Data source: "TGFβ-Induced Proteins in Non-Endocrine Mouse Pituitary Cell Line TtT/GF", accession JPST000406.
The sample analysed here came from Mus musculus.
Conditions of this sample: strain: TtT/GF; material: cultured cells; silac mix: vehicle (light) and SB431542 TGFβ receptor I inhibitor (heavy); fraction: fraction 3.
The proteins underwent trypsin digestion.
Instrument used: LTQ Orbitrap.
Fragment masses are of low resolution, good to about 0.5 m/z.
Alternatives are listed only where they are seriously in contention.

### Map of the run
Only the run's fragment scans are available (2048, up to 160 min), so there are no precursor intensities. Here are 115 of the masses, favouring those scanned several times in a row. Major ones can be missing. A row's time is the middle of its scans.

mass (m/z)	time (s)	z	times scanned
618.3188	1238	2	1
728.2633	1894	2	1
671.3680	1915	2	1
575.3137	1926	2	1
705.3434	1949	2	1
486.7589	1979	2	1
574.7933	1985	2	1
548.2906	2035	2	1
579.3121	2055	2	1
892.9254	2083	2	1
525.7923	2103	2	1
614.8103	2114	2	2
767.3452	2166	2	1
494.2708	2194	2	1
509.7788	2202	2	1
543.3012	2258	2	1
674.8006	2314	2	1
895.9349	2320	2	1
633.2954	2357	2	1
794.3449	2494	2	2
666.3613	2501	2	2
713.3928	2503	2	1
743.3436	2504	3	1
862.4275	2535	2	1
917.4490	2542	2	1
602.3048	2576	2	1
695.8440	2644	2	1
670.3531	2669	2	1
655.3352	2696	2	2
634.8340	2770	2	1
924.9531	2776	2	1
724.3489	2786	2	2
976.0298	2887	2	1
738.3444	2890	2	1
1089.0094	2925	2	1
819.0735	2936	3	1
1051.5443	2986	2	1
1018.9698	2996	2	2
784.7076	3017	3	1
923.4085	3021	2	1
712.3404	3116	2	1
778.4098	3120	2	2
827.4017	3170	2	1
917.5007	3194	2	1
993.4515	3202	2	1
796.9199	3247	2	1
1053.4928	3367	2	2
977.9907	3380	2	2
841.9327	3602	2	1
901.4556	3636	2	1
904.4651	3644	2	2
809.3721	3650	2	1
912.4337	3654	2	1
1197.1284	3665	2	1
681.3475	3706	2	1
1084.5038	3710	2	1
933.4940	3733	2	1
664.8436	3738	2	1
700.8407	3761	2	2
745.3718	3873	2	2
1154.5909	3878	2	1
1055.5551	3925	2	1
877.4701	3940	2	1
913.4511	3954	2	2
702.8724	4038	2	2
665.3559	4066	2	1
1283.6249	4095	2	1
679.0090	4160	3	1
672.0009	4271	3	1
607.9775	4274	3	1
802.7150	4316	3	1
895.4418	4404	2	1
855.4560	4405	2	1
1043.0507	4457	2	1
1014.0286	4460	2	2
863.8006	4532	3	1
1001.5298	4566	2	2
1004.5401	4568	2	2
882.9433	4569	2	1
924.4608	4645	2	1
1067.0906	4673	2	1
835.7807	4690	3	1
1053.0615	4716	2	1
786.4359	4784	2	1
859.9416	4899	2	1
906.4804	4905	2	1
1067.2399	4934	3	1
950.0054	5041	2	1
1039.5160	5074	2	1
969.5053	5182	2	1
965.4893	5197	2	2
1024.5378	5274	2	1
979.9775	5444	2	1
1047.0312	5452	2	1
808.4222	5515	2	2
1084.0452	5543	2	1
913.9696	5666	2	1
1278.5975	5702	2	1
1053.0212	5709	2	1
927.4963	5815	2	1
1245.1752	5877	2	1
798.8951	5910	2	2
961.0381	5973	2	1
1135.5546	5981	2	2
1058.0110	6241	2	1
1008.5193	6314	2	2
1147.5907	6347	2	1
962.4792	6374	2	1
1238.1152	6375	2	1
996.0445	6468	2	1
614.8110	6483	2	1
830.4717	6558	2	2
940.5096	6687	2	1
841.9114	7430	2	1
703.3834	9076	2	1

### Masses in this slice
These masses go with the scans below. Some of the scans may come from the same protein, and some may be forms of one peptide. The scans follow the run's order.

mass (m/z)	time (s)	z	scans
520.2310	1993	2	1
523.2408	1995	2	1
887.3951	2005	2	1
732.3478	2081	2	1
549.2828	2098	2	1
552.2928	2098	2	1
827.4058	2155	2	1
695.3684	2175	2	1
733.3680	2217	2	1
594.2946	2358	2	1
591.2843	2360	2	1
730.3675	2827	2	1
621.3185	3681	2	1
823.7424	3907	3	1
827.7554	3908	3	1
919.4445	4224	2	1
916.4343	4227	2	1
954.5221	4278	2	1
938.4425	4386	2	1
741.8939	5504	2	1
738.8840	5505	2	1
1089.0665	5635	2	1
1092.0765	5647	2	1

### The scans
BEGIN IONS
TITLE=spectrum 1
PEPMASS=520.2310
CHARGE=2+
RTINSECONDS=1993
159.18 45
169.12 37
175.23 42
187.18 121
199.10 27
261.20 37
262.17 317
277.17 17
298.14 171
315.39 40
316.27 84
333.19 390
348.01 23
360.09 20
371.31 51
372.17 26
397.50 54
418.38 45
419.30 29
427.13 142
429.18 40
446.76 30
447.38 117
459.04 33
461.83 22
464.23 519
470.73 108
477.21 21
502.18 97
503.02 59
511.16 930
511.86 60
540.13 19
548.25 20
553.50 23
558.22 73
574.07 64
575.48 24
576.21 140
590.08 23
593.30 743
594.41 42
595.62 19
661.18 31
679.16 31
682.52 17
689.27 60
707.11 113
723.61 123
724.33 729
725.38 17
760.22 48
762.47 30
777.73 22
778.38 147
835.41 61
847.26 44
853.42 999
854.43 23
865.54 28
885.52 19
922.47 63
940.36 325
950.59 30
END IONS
Interpreted peaks: 175.23 [y1] | 262.17 [y2] | 333.19 [y3] | 464.23 [y4] | 593.30 [y5] | 724.33 [y6] | 853.42 [y7] | 427.13 [y7 2+] | 940.36 [y8] | 470.73 [y8 2+] | 187.18 [b2] | 316.27 [b3] | 576.21 [b5] | 778.38 [b7] | 835.41 [y7-H2O] | 922.47 [y8-H2O] | 169.12 [b2-H2O] | 298.14 [b3-H2O] | 429.18 [b4-H2O] | 558.22 [b5-H2O] | 689.27 [b6-H2O] | 760.22 [b7-H2O] | 847.26 [b8-H2O] | 159.18 [a2] | 548.25 [a5] | 511.16 [p-H2O 2+] | 594.41 [y5 isotope] | 725.38 [y6 isotope] | 854.43 [y7 isotope]
Candidate peptides:
- VSEMEMASR (99%)
Source protein: Fibulin-2 (Fbln2, P37889)

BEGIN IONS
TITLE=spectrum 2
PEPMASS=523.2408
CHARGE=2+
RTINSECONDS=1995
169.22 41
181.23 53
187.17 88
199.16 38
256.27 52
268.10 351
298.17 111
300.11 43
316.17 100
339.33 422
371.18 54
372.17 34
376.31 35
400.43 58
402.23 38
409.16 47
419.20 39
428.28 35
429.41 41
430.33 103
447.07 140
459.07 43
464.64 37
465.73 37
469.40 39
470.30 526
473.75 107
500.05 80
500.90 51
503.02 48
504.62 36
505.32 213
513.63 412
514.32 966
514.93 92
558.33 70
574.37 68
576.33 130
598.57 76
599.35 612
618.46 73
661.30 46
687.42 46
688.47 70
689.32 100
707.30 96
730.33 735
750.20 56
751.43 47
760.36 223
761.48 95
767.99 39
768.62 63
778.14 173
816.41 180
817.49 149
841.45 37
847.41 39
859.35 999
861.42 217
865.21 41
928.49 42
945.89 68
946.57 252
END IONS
Compared with scan 1, the neutral mass is about 6.02 Da heavier. The peaks in common include that scan's b2, b3, b5 and b7. Shifted by that mass: scan 1's y1 to 181.23, y2 to 268.10, y3 to 339.33, y4 to 470.30, y5 to 599.35.
Interpreted peaks: 181.23 [y1] | 268.10 [y2] | 339.33 [y3] | 470.30 [y4] | 599.35 [y5] | 730.33 [y6] | 859.35 [y7] | 430.33 [y7 2+] | 946.57 [y8] | 473.75 [y8 2+] | 187.17 [b2] | 316.17 [b3] | 447.07 [b4] | 576.33 [b5] | 707.30 [b6] | 778.14 [b7] | 841.45 [y7-H2O] | 928.49 [y8-H2O] | 169.22 [b2-H2O] | 298.17 [b3-H2O] | 558.33 [b5-H2O] | 689.32 [b6-H2O] | 760.36 [b7-H2O] | 847.41 [b8-H2O] | 419.20 [a4] | 514.32 [p-H2O 2+] | 761.48 [b7-H2O isotope]
Candidate peptides:
- VSEMEMASR[+6.0201] (99%)
Source protein: Fibulin-2 (Fbln2, P37889)

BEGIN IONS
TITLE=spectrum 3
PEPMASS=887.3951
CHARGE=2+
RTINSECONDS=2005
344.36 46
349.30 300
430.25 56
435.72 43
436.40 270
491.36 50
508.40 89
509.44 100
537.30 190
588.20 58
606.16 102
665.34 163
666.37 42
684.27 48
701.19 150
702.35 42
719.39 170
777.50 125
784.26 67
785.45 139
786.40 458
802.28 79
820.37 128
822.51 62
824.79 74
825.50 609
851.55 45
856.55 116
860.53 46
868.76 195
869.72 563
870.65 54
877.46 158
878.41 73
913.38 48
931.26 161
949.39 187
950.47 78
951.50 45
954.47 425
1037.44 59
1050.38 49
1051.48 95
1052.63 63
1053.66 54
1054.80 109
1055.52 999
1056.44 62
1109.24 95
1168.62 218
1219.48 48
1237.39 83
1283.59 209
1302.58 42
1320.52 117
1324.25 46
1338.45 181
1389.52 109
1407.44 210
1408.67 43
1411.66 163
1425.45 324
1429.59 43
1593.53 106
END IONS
Interpreted peaks: 349.30 [y3] | 436.40 [y4] | 537.30 [y5] | 665.34 [y6] | 825.50 [y7] | 954.47 [y8] | 1055.52 [y9] | 1168.62 [y10] | 1283.59 [y11] | 1411.66 [y12] | 786.40 [y13 2+] | 491.36 [b4] | 606.16 [b5] | 719.39 [b6] | 820.37 [b7] | 949.39 [b8] | 1237.39 [b10] | 1338.45 [b11] | 1425.45 [b12] | 1593.53 [b14] | 1037.44 [y9-H2O] | 777.50 [y13-H2O 2+] | 588.20 [b5-H2O] | 701.19 [b6-H2O] | 802.28 [b7-H2O] | 1219.48 [b10-H2O] | 1320.52 [b11-H2O] | 666.37 [y6 isotope] | 950.47 [b8 isotope] | 1056.44 [y9 isotope]
Candidate peptides:
- TTC[+57.0215]QDITEC[+57.0215]QTSPAR[+6.0201] (99%)
Source protein: Fibulin-2 (Fbln2, P37889)

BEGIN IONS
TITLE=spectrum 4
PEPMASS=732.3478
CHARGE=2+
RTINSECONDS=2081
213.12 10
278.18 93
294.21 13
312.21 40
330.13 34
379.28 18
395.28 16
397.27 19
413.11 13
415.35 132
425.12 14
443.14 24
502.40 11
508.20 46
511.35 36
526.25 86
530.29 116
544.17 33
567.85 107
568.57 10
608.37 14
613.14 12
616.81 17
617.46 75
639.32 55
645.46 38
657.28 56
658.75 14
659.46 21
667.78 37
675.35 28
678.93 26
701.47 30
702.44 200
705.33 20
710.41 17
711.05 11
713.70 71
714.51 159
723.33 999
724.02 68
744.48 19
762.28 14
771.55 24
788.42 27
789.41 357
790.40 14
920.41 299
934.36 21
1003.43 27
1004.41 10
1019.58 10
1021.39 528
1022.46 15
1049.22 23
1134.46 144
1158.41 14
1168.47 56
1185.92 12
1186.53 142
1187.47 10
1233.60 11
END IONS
Interpreted peaks: 278.18 [y2] | 415.35 [y3] | 530.29 [y4] | 645.46 [y5] | 702.44 [y6] | 789.41 [y7] | 920.41 [y8] | 1021.39 [y9] | 511.35 [y9 2+] | 1134.46 [y10] | 567.85 [y10 2+] | 617.46 [y11 2+] | 667.78 [y12 2+] | 330.13 [b3] | 443.14 [b4] | 544.17 [b5] | 675.35 [b6] | 934.36 [b9] | 1186.53 [b11] | 1003.43 [y9-H2O] | 312.21 [b3-H2O] | 526.25 [b5-H2O] | 657.28 [b6-H2O] | 1168.47 [b11-H2O] | 723.33 [p-H2O 2+] | 790.40 [y7 isotope] | 1022.46 [y9 isotope] | 1187.47 [b11 isotope]
Candidate peptides:
- ETVITMSGDDHPR[+6.0201] (99%)
Source protein: Prolow-density lipoprotein receptor-related protein 1 (Lrp1, Q91ZX7)

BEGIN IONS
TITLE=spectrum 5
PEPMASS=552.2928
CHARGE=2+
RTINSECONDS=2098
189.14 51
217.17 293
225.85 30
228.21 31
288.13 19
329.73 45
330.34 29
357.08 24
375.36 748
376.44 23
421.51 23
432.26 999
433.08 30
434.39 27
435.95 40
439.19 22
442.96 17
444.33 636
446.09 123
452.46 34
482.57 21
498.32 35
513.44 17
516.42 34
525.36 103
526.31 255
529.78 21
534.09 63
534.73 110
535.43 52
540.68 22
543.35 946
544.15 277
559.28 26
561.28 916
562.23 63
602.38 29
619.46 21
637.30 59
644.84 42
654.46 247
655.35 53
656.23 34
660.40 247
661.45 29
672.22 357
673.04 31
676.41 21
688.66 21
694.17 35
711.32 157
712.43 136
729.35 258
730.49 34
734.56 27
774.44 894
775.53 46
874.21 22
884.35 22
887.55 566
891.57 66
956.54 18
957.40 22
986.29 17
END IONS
Interpreted peaks: 375.36 [y3] | 432.26 [y4] | 561.28 [y5] | 660.40 [y6] | 774.44 [y7] | 887.55 [y8] | 217.17 [b2] | 330.34 [b3] | 444.33 [b4] | 672.22 [b6] | 729.35 [b7] | 525.36 [b5-H2O] | 526.31 [b5-NH3] | 654.46 [b6-H2O] | 711.32 [b7-H2O] | 189.14 [a2] | 376.44 [y3 isotope] | 433.08 [y4 isotope] | 562.23 [y5 isotope] | 661.45 [y6 isotope] | 673.04 [b6 isotope] | 730.49 [b7 isotope] | 775.53 [y7 isotope]
Candidate peptides:
- SEINVEGPPR[+6.0201] (99%)
Source protein: Basigin (Bsg, P18572)

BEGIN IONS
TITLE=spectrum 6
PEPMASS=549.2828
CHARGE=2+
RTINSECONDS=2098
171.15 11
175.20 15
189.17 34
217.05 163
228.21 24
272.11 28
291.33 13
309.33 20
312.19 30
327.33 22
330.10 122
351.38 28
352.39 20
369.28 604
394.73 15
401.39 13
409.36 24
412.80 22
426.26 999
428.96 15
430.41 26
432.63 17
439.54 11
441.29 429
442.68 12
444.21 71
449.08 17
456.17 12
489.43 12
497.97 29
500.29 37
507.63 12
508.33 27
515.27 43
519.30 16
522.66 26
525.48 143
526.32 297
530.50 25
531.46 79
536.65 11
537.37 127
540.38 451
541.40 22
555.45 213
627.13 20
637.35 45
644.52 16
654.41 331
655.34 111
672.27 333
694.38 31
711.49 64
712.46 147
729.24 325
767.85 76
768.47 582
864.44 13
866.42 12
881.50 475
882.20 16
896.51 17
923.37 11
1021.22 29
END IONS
Against scan 5, the neutral mass is about 6.02 Da lighter. Shared peaks include that scan's b2, b3, b4, b6 and b7. Shifted by that mass: scan 5's y3 to 369.28, y4 to 426.26, y5 to 555.45, y6 to 654.41, y7 to 768.47.
Interpreted peaks: 272.11 [y2] | 369.28 [y3] | 426.26 [y4] | 555.45 [y5] | 654.41 [y6] | 768.47 [y7] | 881.50 [y8] | 441.29 [y8 2+] | 217.05 [b2] | 330.10 [b3] | 444.21 [b4] | 672.27 [b6] | 729.24 [b7] | 537.37 [y5-H2O] | 637.35 [y6-NH3] | 312.19 [b3-H2O] | 526.32 [b5-NH3] | 711.49 [b7-H2O] | 712.46 [b7-NH3] | 189.17 [a2] | 515.27 [a5] | 540.38 [p-H2O 2+]
Candidate peptides:
- SEINVEGPPR (99%)
Source protein: Basigin (Bsg, P18572)

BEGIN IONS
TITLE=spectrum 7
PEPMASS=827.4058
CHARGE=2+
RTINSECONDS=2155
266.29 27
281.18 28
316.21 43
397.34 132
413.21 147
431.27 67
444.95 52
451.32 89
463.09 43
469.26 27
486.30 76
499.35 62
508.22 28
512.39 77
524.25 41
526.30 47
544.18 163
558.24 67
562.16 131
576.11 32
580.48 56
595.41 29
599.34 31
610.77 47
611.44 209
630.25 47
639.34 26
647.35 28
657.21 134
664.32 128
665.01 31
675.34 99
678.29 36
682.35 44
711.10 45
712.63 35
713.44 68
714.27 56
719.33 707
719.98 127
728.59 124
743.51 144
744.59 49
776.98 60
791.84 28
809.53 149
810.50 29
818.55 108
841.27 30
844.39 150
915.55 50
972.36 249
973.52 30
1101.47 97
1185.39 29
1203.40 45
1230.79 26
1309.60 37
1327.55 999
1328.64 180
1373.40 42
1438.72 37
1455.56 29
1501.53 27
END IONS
Interpreted peaks: 281.18 [y2] | 451.32 [y4] | 743.51 [y6] | 844.39 [y7] | 915.55 [y8] | 972.36 [y9] | 1101.47 [y10] | 1327.55 [y12] | 1455.56 [y13] | 728.59 [y13 2+] | 776.98 [y14 2+] | 682.35 [b6] | 1203.40 [b11] | 1373.40 [b13] | 1501.53 [b14] | 562.16 [y5-H2O] | 1309.60 [y12-H2O] | 1438.72 [y13-NH3] | 719.33 [y13-H2O 2+] | 1185.39 [b11-H2O] | 664.32 [b6-H2O or y12 2+] | 818.55 [p-H2O 2+] | 744.59 [y6 isotope] | 973.52 [y9 isotope] | 1328.64 [y12 isotope]
Candidate peptides:
- TPQPEEGATYEGIQK[+6.0201] (99%)
Source protein: Mitochondrial 10-formyltetrahydrofolate dehydrogenase (Aldh1l2, Q8K009)

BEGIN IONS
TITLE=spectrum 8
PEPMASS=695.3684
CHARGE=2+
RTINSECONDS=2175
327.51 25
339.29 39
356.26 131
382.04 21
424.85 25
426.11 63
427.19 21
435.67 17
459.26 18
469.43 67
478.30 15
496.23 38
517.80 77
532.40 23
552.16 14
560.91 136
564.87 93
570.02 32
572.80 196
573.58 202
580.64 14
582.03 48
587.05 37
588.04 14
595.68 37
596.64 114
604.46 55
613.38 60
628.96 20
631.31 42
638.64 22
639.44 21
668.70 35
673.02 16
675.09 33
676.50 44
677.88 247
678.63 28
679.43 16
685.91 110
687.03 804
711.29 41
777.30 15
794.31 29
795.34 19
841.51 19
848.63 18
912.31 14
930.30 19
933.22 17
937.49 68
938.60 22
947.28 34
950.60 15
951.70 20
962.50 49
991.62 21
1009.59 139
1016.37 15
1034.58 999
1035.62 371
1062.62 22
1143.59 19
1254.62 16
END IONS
Interpreted peaks: 937.49 [y9] | 469.43 [y9 2+] | 1034.58 [y10] | 517.80 [y10 2+] | 582.03 [y11 2+] | 356.26 [b3] | 794.31 [b7] | 572.80 [y11-H2O 2+] | 532.40 [b5-H2O] | 795.34 [b7 isotope] | 938.60 [y9 isotope] | 1035.62 [y10 isotope]
Candidate peptides:
- LNQPPEDGISSVK[+6.0201] (99%)
Source protein: Mitotic checkpoint protein BUB3 (Bub3, Q9WVA3)

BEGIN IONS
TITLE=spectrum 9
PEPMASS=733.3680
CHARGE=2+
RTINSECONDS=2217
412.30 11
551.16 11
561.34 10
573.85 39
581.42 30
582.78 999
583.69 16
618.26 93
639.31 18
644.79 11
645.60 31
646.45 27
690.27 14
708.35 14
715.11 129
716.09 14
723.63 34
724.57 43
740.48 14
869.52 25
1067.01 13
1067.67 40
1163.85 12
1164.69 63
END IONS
Interpreted peaks: 412.30 [y4] | 869.52 [y8] | 1067.67 [y10] | 1164.69 [y11] | 582.78 [y11 2+] | 618.26 [y12 2+] | 573.85 [y11-H2O 2+] | 708.35 [b7-H2O] | 724.57 [p-H2O 2+]
Candidate peptides:
- ETAPPTETNLGMAK[+6.0201] (99%)
Source protein: Microtubule-associated protein 4 (Map4, P27546)

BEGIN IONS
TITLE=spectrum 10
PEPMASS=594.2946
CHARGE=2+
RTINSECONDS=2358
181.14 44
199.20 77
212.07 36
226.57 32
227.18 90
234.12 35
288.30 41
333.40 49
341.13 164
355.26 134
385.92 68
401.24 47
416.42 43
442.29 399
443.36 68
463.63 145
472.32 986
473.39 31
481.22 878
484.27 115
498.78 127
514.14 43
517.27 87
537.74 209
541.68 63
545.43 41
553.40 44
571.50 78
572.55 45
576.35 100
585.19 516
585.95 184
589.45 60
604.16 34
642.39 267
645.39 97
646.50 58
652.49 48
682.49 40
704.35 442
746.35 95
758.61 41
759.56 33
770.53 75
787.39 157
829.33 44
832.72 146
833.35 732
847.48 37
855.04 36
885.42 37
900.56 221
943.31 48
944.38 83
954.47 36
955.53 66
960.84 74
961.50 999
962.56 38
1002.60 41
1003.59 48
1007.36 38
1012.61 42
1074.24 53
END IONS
Interpreted peaks: 181.14 [y1] | 341.13 [y2] | 442.29 [y3] | 704.35 [y5] | 833.35 [y6] | 961.50 [y7] | 481.22 [y7 2+] | 537.74 [y8 2+] | 227.18 [b2] | 355.26 [b3] | 484.27 [b4] | 746.35 [b6] | 847.48 [b7] | 1007.36 [b8] | 943.31 [y7-H2O] | 944.38 [y7-NH3] | 472.32 [y7-H2O 2+] | 829.33 [b7-H2O] | 199.20 [a2] | 585.19 [p-H2O 2+] | 443.36 [y3 isotope] | 962.56 [y7 isotope]
Candidate peptides:
- ILQEDFTC[+57.0215]R[+6.0201] (99%)
Source protein: Prolow-density lipoprotein receptor-related protein 1 (Lrp1, Q91ZX7)

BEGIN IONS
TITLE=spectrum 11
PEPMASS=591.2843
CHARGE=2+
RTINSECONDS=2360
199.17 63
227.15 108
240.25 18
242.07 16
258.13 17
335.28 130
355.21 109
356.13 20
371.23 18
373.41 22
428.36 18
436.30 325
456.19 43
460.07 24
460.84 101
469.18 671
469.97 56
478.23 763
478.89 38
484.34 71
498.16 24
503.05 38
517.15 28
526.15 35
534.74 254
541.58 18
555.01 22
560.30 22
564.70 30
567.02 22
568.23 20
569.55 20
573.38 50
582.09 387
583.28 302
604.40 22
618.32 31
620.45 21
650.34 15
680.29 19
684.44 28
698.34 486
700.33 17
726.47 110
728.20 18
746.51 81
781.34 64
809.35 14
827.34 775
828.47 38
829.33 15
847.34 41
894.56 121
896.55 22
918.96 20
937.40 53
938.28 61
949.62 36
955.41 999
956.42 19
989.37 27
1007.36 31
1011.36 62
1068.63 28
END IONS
Relative to scan 10, the neutral mass is about 6.02 Da lighter. The peaks in common include scan 10's b2, b3, b4, b6, b7 and b8. Moved by the same mass: that scan's y2 to 335.28, y3 to 436.30, y5 to 698.34, y6 to 827.34, y7 to 955.41.
Interpreted peaks: 335.28 [y2] | 436.30 [y3] | 583.28 [y4] | 698.34 [y5] | 827.34 [y6] | 955.41 [y7] | 478.23 [y7 2+] | 1068.63 [y8] | 534.74 [y8 2+] | 227.15 [b2] | 355.21 [b3] | 484.34 [b4] | 746.51 [b6] | 847.34 [b7] | 1007.36 [b8] | 680.29 [y5-H2O] | 809.35 [y6-H2O] | 937.40 [y7-H2O] | 469.18 [y7-H2O 2+] | 199.17 [a2] | 582.09 [p-H2O 2+] | 356.13 [b3 isotope] | 828.47 [y6 isotope] | 956.42 [y7 isotope]
Candidate peptides:
- ILQEDFTC[+57.0215]R (99%)
Source protein: Prolow-density lipoprotein receptor-related protein 1 (Lrp1, Q91ZX7)

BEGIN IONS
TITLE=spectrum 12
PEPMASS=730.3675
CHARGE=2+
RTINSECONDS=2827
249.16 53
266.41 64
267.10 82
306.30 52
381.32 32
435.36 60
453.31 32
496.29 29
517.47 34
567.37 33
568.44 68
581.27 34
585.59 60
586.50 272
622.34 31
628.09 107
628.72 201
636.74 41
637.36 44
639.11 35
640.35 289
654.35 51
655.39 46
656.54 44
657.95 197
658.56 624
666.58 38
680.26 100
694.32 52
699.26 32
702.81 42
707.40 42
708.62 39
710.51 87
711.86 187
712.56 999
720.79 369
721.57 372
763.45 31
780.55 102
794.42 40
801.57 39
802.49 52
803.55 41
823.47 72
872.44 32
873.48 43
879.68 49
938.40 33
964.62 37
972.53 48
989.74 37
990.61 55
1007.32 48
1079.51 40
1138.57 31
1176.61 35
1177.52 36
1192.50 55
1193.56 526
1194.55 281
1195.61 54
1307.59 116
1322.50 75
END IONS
Interpreted peaks: 381.32 [y3] | 496.29 [y4] | 780.55 [y7] | 879.68 [y8] | 1193.56 [y10] | 267.10 [b2] | 453.31 [b3] | 581.27 [b4] | 680.26 [b5] | 794.42 [b6] | 964.62 [b8] | 1079.51 [b9] | 1307.59 [b11] | 763.45 [y7-NH3] | 990.61 [y9-NH3] | 435.36 [b3-H2O] | 1177.52 [b10-NH3] | 721.57 [p-H2O 2+]
Candidate peptides:
- HEWQVNGLDDIK[+6.0201] (99%)
Source protein: Cofilin-2 (Cfl2, P45591)

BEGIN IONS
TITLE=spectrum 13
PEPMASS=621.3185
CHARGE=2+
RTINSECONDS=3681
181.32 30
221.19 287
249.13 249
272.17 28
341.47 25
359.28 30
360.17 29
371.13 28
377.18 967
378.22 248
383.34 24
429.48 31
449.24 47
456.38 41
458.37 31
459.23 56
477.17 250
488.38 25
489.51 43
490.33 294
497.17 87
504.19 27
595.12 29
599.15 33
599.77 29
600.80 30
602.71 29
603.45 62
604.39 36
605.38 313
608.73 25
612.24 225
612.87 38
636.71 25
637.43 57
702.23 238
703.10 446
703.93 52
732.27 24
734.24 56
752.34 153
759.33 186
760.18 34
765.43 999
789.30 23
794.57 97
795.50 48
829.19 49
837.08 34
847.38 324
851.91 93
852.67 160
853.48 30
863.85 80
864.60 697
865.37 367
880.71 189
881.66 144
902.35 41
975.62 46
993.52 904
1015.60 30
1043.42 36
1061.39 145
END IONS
Interpreted peaks: 377.18 [y3] | 490.33 [y4] | 605.38 [y5] | 765.43 [y6] | 383.34 [y6 2+] | 864.60 [y7] | 993.52 [y8] | 497.17 [y8 2+] | 249.13 [b2] | 378.22 [b3] | 477.17 [b4] | 752.34 [b6] | 1061.39 [b9] | 359.28 [y3-H2O] | 459.23 [b4-H2O] | 734.24 [b6-H2O] | 847.38 [b7-H2O] | 1043.42 [b9-H2O] | 221.19 [a2] | 449.24 [a4] | 612.24 [p-H2O 2+]
Candidate peptides:
- TFEVC[+57.0215]DLPVR[+6.0201] (99%)
Source protein: Coatomer subunit beta' (Copb2, O55029)

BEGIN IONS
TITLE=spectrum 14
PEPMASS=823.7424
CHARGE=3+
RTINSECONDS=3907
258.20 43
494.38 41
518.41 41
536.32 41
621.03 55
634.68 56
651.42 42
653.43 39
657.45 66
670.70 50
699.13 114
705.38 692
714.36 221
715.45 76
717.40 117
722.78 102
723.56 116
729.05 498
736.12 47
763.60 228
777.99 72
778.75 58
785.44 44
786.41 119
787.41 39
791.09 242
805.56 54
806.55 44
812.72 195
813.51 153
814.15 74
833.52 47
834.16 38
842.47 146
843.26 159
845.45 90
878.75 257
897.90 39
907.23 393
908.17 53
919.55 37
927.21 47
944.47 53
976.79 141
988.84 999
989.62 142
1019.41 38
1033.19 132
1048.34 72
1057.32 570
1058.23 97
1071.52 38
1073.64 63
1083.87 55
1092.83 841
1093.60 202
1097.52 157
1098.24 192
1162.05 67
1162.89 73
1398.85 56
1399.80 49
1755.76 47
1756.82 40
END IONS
Interpreted peaks: 518.41 [y4] | 714.36 [y6] | 845.45 [y7] | 944.47 [y8] | 1073.64 [y9] | 1398.85 [y12] | 777.99 [y13 2+] | 842.47 [y14 2+] | 907.23 [y15 2+] | 988.84 [y16 2+] | 1057.32 [y17 2+] | 705.38 [y17 3+] | 1092.83 [y18 2+] | 729.05 [y18 3+] | 791.09 [y19 3+] | 494.38 [b4] | 657.45 [b5] | 786.41 [b6] | 1071.52 [b8] | 699.13 [b11 2+] | 763.60 [b12 2+] | 812.72 [b13 2+] | 1755.76 [b14] | 878.75 [b14 2+] | 927.21 [b15 2+] | 976.79 [b16 2+] | 1033.19 [b17 2+] | 1097.52 [b18 2+] | 1162.05 [b19 2+] | 833.52 [y14-H2O 2+] | 722.78 [y18-H2O 3+] | 715.45 [y6 isotope] | 787.41 [b6 isotope] | 1399.80 [y12 isotope] | 1756.82 [b14 isotope]
Candidate peptides:
- VWAHYEERPVEEVMPVLEEK (99%)
Source protein: Staphylococcal nuclease domain-containing protein 1 (Snd1, Q78PY7)

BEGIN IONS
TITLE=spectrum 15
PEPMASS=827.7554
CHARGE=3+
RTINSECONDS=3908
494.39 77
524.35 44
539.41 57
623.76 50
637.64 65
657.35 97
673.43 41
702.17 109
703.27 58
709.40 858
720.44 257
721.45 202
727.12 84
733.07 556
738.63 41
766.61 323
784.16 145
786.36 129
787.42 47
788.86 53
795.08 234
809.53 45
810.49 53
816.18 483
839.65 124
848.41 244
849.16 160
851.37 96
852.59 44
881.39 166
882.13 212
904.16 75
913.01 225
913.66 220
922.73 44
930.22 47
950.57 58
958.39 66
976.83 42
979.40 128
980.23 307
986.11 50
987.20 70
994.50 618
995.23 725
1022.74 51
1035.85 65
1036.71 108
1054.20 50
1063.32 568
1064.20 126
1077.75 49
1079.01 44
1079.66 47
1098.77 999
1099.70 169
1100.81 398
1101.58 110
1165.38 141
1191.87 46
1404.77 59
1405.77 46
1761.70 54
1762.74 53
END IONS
Compared with scan 14, this peptide measures about 12.04 Da heavier. Recurring here: scan 14's b4, b5 and b6. Shifted by that mass, divided by the ion's charge: scan 14's y13 2+ to 784.16, y14 2+ to 848.41, y15 2+ to 913.01, y16 2+ to 994.50, y17 2+ to 1063.32.
Interpreted peaks: 524.35 [y4] | 720.44 [y6] | 851.37 [y7] | 950.57 [y8] | 1079.66 [y9] | 1404.77 [y12] | 784.16 [y13 2+] | 848.41 [y14 2+] | 913.01 [y15 2+] | 994.50 [y16 2+] | 1063.32 [y17 2+] | 709.40 [y17 3+] | 1098.77 [y18 2+] | 733.07 [y18 3+] | 1191.87 [y19 2+] | 795.08 [y19 3+] | 494.39 [b4] | 657.35 [b5] | 786.36 [b6] | 1077.75 [b8] | 539.41 [b8 2+] | 637.64 [b10 2+] | 702.17 [b11 2+] | 766.61 [b12 2+] | 816.18 [b13 2+] | 1761.70 [b14] | 881.39 [b14 2+] | 930.22 [b15 2+] | 979.40 [b16 2+] | 1100.81 [b18 2+] | 1165.38 [b19 2+] | 839.65 [y14-H2O 2+] | 904.16 [y15-H2O 2+] | 1054.20 [y17-H2O 2+] | 787.42 [b6 isotope] | 1405.77 [y12 isotope] | 1762.74 [b14 isotope]
Candidate peptides:
- VWAHYEER[+6.0201]PVEEVMPVLEEK[+6.0201] (99%)
Source protein: Staphylococcal nuclease domain-containing protein 1 (Snd1, Q78PY7)

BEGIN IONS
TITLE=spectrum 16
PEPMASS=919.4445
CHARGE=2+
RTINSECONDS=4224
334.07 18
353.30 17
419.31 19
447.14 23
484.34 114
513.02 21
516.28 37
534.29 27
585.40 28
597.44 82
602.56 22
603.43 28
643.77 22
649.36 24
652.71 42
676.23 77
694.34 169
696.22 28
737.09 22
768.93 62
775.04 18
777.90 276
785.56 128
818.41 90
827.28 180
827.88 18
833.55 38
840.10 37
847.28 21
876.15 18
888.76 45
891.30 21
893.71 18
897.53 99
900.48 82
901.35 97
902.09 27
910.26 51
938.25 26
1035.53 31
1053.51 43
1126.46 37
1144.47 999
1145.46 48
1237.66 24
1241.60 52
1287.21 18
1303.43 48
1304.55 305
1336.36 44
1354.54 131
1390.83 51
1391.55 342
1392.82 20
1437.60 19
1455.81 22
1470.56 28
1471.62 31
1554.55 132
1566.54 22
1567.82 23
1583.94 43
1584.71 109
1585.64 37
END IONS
Interpreted peaks: 484.34 [y4] | 597.44 [y5] | 785.56 [y7] | 900.48 [y8] | 1144.47 [y10] | 1304.55 [y11] | 652.71 [y11 2+] | 1391.55 [y12] | 1554.55 [y13] | 777.90 [y13 2+] | 827.28 [y14 2+] | 447.14 [b4] | 534.29 [b5] | 694.34 [b6] | 1053.51 [b9] | 1241.60 [b11] | 1354.54 [b12] | 1455.81 [b13] | 1584.71 [b14] | 1126.46 [y10-H2O] | 818.41 [y14-H2O 2+] | 516.28 [b5-H2O] | 676.23 [b6-H2O] | 1035.53 [b9-H2O] | 1437.60 [b13-H2O] | 419.31 [a4] | 1145.46 [y10 isotope] | 1585.64 [b14 isotope]
Candidate peptides:
- IAVYSC[+57.0215]PFDGMITETK[+6.0201] (99%)
Source protein: T-complex protein 1 subunit theta (Cct8, P42932)

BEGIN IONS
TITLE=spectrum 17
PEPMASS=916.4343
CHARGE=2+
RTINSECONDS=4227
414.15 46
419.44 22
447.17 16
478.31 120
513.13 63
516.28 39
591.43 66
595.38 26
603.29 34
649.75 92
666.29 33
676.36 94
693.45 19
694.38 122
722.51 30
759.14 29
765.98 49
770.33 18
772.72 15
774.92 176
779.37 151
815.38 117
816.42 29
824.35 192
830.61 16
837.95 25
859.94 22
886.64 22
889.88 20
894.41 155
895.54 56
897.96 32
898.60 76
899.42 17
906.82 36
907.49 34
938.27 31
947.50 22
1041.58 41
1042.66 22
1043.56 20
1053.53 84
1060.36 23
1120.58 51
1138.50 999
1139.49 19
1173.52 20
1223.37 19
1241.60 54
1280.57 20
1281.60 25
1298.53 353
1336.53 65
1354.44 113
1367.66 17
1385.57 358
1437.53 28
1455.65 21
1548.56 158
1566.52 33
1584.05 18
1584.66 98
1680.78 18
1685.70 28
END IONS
Against scan 16, this peptide measures about 6.02 Da lighter. The peaks in common include that scan's b6, b9, b11, b12, b13 and b14. Shifted by that mass: that scan's y4 to 478.31, y5 to 591.43, y7 to 779.37, y8 to 894.41, y10 to 1138.50.
Interpreted peaks: 478.31 [y4] | 591.43 [y5] | 722.51 [y6] | 779.37 [y7] | 894.41 [y8] | 1041.58 [y9] | 1138.50 [y10] | 1298.53 [y11] | 649.75 [y11 2+] | 1385.57 [y12] | 1548.56 [y13] | 774.92 [y13 2+] | 824.35 [y14 2+] | 859.94 [y15 2+] | 694.38 [b6] | 938.27 [b8] | 1053.53 [b9] | 1241.60 [b11] | 1354.44 [b12] | 1455.65 [b13] | 1584.66 [b14] | 1685.70 [b15] | 1120.58 [y10-H2O] | 1280.57 [y11-H2O] | 1281.60 [y11-NH3] | 815.38 [y14-H2O 2+] | 516.28 [b5-H2O] | 676.36 [b6-H2O] | 1336.53 [b12-H2O] | 1437.53 [b13-H2O] | 666.29 [a6] | 907.49 [p-H2O 2+] | 895.54 [y8 isotope] | 1042.66 [y9 isotope] | 1139.49 [y10 isotope]
Candidate peptides:
- IAVYSC[+57.0215]PFDGMITETK (99%)
Source protein: T-complex protein 1 subunit theta (Cct8, P42932)

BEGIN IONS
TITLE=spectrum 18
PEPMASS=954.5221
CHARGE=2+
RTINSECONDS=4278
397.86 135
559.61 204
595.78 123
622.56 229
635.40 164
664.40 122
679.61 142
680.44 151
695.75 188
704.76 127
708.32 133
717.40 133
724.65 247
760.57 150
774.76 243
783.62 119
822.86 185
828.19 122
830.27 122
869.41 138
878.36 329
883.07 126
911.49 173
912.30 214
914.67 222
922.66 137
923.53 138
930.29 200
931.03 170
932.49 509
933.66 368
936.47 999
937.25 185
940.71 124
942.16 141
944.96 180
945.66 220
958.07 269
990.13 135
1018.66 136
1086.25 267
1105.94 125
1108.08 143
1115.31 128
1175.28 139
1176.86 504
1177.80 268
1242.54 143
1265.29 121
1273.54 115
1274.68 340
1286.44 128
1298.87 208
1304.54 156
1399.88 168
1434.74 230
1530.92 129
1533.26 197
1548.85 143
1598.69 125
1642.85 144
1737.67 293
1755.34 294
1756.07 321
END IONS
Interpreted peaks: 622.56 [y5] | 1434.74 [y13] | 1642.85 [b16] | 1756.07 [b17] | 932.49 [y8-H2O] | 945.66 [p-H2O 2+] | 933.66 [y8-H2O isotope]
Candidate peptides:
- STSVVEQGGIQTVDQLIK[+6.0201] (30%)
Source protein: Programmed cell death 6-interacting protein (Pdcd6ip, Q9WU78), if the peptide is right

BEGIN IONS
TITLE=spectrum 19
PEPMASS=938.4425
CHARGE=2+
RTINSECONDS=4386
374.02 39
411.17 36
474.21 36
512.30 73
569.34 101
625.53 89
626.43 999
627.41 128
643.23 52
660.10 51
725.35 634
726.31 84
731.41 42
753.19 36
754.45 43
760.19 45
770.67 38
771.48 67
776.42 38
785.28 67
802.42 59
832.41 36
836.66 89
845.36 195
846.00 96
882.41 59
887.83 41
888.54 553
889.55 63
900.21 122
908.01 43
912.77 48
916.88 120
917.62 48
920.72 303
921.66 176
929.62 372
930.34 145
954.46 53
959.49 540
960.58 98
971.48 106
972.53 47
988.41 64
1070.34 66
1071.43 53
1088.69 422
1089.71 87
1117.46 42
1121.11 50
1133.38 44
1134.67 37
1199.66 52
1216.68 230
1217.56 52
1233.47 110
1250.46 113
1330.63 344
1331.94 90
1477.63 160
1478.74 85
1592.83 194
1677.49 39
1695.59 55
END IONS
Interpreted peaks: 411.17 [y3] | 512.30 [y4] | 569.34 [y5] | 626.43 [y6] | 725.35 [y7] | 888.54 [y8] | 959.49 [y9] | 1088.69 [y10] | 1216.68 [y11] | 1330.63 [y12] | 1477.63 [y13] | 1592.83 [y14] | 845.36 [y15 2+] | 660.10 [b5] | 917.62 [b7] | 988.41 [b8] | 1250.46 [b10] | 1695.59 [b15] | 1199.66 [y11-NH3] | 836.66 [y15-H2O 2+] | 643.23 [b5-NH3] | 771.48 [b6-NH3] | 900.21 [b7-NH3] | 971.48 [b8-NH3] | 1133.38 [b9-H2O] | 1233.47 [b10-NH3] | 929.62 [p-H2O 2+] | 930.34 [p-NH3 2+] | 627.41 [y6 isotope] | 726.31 [y7 isotope] | 889.55 [y8 isotope] | 960.58 [y9 isotope] | 972.53 [b8-NH3 isotope] | 1089.71 [y10 isotope] | 1217.56 [y11 isotope] | 1478.74 [y13 isotope]
Candidate peptides:
- WPDFNQEAYVGGTMVR[+6.0201] (99%)
Source protein: Polypeptide N-acetylgalactosaminyltransferase 2 (Galnt2, Q6PB93)

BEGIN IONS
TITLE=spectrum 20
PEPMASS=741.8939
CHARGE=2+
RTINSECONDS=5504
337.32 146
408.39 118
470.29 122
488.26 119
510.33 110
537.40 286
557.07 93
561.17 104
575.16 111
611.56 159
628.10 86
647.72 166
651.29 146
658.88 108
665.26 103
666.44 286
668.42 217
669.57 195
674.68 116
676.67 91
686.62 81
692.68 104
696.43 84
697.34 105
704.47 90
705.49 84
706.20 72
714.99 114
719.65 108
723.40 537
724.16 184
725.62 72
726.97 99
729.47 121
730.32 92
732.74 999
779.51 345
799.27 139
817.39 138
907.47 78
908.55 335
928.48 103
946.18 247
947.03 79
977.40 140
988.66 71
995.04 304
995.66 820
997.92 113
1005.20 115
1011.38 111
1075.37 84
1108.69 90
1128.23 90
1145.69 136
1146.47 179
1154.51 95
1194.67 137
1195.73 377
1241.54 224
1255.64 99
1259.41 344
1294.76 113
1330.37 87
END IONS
Interpreted peaks: 337.32 [y3] | 408.39 [y4] | 537.40 [y5] | 666.44 [y6] | 779.51 [y7] | 908.55 [y8] | 995.66 [y9] | 1108.69 [y10] | 1195.73 [y11] | 1294.76 [y12] | 488.26 [b5] | 575.16 [b6] | 704.47 [b7] | 817.39 [b8] | 1075.37 [b10] | 1146.47 [b11] | 1259.41 [b12] | 470.29 [b5-H2O] | 928.48 [b9-H2O] | 1241.54 [b12-H2O] | 732.74 [p-H2O 2+]
Candidate peptides:
- GMVSLSEIEEALAK[+6.0201] (99%)
Source protein: Microtubule-associated protein 4 (Map4, P27546)

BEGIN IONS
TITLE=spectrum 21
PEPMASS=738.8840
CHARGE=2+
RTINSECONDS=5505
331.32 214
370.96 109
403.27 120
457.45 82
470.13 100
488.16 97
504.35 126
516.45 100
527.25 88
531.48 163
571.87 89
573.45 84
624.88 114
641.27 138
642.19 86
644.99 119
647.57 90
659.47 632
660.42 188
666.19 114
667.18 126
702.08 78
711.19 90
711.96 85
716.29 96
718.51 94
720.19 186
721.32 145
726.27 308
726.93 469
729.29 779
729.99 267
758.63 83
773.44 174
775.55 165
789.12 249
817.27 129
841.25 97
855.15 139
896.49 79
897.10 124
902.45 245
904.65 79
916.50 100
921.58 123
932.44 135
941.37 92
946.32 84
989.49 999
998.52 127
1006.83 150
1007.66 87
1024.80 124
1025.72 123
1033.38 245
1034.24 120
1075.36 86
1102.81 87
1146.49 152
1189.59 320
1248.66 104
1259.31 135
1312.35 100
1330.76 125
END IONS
Relative to scan 20, this peptide measures about 6.02 Da lighter. The peaks in common include that scan's b5, b8, b10 and b11. Shifted by that mass: that scan's y3 to 331.32, y5 to 531.48, y7 to 773.44, y8 to 902.45, y9 to 989.49.
Interpreted peaks: 331.32 [y3] | 531.48 [y5] | 773.44 [y7] | 902.45 [y8] | 989.49 [y9] | 1189.59 [y11] | 644.99 [y12 2+] | 488.16 [b5] | 817.27 [b8] | 946.32 [b9] | 1075.36 [b10] | 1146.49 [b11] | 1330.76 [b13] | 470.13 [b5-H2O] | 729.99 [p-H2O 2+]
Candidate peptides:
- GMVSLSEIEEALAK (99%)
Source protein: Microtubule-associated protein 4 (Map4, P27546)

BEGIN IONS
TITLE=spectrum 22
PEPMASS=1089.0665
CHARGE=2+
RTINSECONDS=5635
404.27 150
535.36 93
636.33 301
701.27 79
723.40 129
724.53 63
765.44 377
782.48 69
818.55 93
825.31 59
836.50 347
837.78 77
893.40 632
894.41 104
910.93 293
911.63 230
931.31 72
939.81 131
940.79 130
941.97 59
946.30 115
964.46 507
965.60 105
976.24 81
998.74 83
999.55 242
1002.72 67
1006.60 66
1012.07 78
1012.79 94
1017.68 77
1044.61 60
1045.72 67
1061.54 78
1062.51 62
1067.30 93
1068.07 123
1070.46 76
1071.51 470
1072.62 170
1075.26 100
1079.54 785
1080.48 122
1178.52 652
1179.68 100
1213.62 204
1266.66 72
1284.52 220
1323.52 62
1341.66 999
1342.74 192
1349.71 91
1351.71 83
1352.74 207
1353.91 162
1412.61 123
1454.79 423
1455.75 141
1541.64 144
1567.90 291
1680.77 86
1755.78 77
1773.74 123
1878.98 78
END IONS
Interpreted peaks: 404.27 [y3] | 535.36 [y4] | 636.33 [y5] | 765.44 [y6] | 893.40 [y8] | 964.46 [y9] | 1079.54 [y10] | 1178.52 [y11] | 1341.66 [y12] | 1454.79 [y13] | 1567.90 [y14] | 1680.77 [y15] | 1878.98 [y17] | 723.40 [b7] | 999.55 [b9] | 1213.62 [b11] | 1061.54 [y10-H2O] | 1323.52 [y12-H2O] | 818.55 [b8-H2O] | 1266.66 [b12-H2O] | 1755.78 [b17-H2O] | 836.50 [b8 or y7] | 724.53 [b7 isotope] | 894.41 [y8 isotope] | 965.60 [y9 isotope] | 1080.48 [y10 isotope] | 1179.68 [y11 isotope] | 1342.74 [y12 isotope] | 1455.75 [y13 isotope]
Candidate peptides:
- IGQPTLLLYVDAGAETMTQR (99%)
Source protein: Adenylate kinase isoenzyme 1 (Ak1, Q9R0Y5)

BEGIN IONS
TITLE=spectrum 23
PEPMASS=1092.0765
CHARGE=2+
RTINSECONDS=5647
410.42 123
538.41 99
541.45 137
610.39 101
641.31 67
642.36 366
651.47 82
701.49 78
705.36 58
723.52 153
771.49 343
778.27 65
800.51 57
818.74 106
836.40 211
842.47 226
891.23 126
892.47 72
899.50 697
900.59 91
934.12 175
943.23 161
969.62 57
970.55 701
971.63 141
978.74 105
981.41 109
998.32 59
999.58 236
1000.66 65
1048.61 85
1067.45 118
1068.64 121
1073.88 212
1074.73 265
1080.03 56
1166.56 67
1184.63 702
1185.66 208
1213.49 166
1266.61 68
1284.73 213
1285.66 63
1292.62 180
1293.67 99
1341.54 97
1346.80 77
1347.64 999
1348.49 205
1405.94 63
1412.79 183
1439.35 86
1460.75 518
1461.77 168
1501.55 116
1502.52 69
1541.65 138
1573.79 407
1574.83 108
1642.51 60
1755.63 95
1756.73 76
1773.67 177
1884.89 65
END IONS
Relative to scan 22, the neutral mass is about 6.02 Da heavier. Recurring here: that scan's b7 and b9. Shifted by that mass: that scan's y4 to 541.45, y5 to 642.36, y6 to 771.49, y8 to 899.50, y9 to 970.55.
Interpreted peaks: 541.45 [y4] | 642.36 [y5] | 771.49 [y6] | 842.47 [y7] | 899.50 [y8] | 970.55 [y9] | 1184.63 [y11] | 1347.64 [y12] | 1460.75 [y13] | 1573.79 [y14] | 1884.89 [y17] | 943.23 [y17 2+] | 610.39 [b6] | 723.52 [b7] | 836.40 [b8] | 999.58 [b9] | 1284.73 [b12] | 1412.79 [b14] | 1067.45 [y10-H2O] | 1166.56 [y11-H2O] | 934.12 [y17-H2O 2+] | 705.36 [b7-H2O] | 1266.61 [b12-H2O] | 900.59 [y8 isotope] | 1000.66 [b9 isotope] | 1185.66 [y11 isotope] | 1285.66 [b12 isotope] | 1348.49 [y12 isotope] | 1461.77 [y13 isotope] | 1574.83 [y14 isotope]
Candidate peptides:
- IGQPTLLLYVDAGAETMTQR[+6.0201] (99%)
Source protein: Adenylate kinase isoenzyme 1 (Ak1, Q9R0Y5)

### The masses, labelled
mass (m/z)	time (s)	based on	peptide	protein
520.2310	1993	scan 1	VSEMEMASR	Fbln2
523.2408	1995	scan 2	VSEMEMASR[+6.0201]	Fbln2
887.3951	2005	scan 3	TTC[+57.0215]QDITEC[+57.0215]QTSPAR[+6.0201]	Fbln2
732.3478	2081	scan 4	ETVITMSGDDHPR[+6.0201]	Lrp1
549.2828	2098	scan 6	SEINVEGPPR	Bsg
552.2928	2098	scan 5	SEINVEGPPR[+6.0201]	Bsg
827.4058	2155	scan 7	TPQPEEGATYEGIQK[+6.0201]	Aldh1l2
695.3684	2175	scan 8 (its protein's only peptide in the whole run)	LNQPPEDGISSVK[+6.0201]	Bub3 (rests on one peptide)
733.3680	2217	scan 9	ETAPPTETNLGMAK[+6.0201]	Map4
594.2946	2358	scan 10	ILQEDFTC[+57.0215]R[+6.0201]	Lrp1
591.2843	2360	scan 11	ILQEDFTC[+57.0215]R	Lrp1
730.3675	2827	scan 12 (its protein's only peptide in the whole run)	HEWQVNGLDDIK[+6.0201]	Cfl2 (rests on one peptide)
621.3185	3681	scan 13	TFEVC[+57.0215]DLPVR[+6.0201]	Copb2
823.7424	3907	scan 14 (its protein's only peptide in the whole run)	VWAHYEERPVEEVMPVLEEK	Snd1 (rests on one peptide)
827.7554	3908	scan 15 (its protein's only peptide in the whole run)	VWAHYEER[+6.0201]PVEEVMPVLEEK[+6.0201]	Snd1 (rests on one peptide)
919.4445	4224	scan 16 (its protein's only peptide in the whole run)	IAVYSC[+57.0215]PFDGMITETK[+6.0201]	Cct8 (rests on one peptide)
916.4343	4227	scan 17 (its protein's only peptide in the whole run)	IAVYSC[+57.0215]PFDGMITETK	Cct8 (rests on one peptide)
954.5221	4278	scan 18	STSVVEQGGIQTVDQLIK[+6.0201] (only a guess)	Pdcd6ip, if the peptide is right
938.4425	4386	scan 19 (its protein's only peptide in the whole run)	WPDFNQEAYVGGTMVR[+6.0201]	Galnt2 (rests on one peptide)
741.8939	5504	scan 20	GMVSLSEIEEALAK[+6.0201]	Map4
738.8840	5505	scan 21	GMVSLSEIEEALAK	Map4
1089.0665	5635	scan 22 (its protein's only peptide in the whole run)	IGQPTLLLYVDAGAETMTQR	Ak1 (rests on one peptide)
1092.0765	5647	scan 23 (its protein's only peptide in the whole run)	IGQPTLLLYVDAGAETMTQR[+6.0201]	Ak1 (rests on one peptide)

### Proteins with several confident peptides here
- Scans 1, 2 and 3: 2 peptides of Fibulin-2 (Fbln2, P37889). These scans cover residues 567-575 and 1108-1122 of its 1221 residues.
- Scans 4, 10 and 11: 2 peptides of Prolow-density lipoprotein receptor-related protein 1 (Lrp1, Q91ZX7). These scans cover residues 2324-2336 and 2511-2519 of its 4545 residues.
- Scans 9, 20 and 21: 2 peptides of Microtubule-associated protein 4 (Map4, P27546). These scans cover residues 378-391 and 459-472 of its 1125 residues.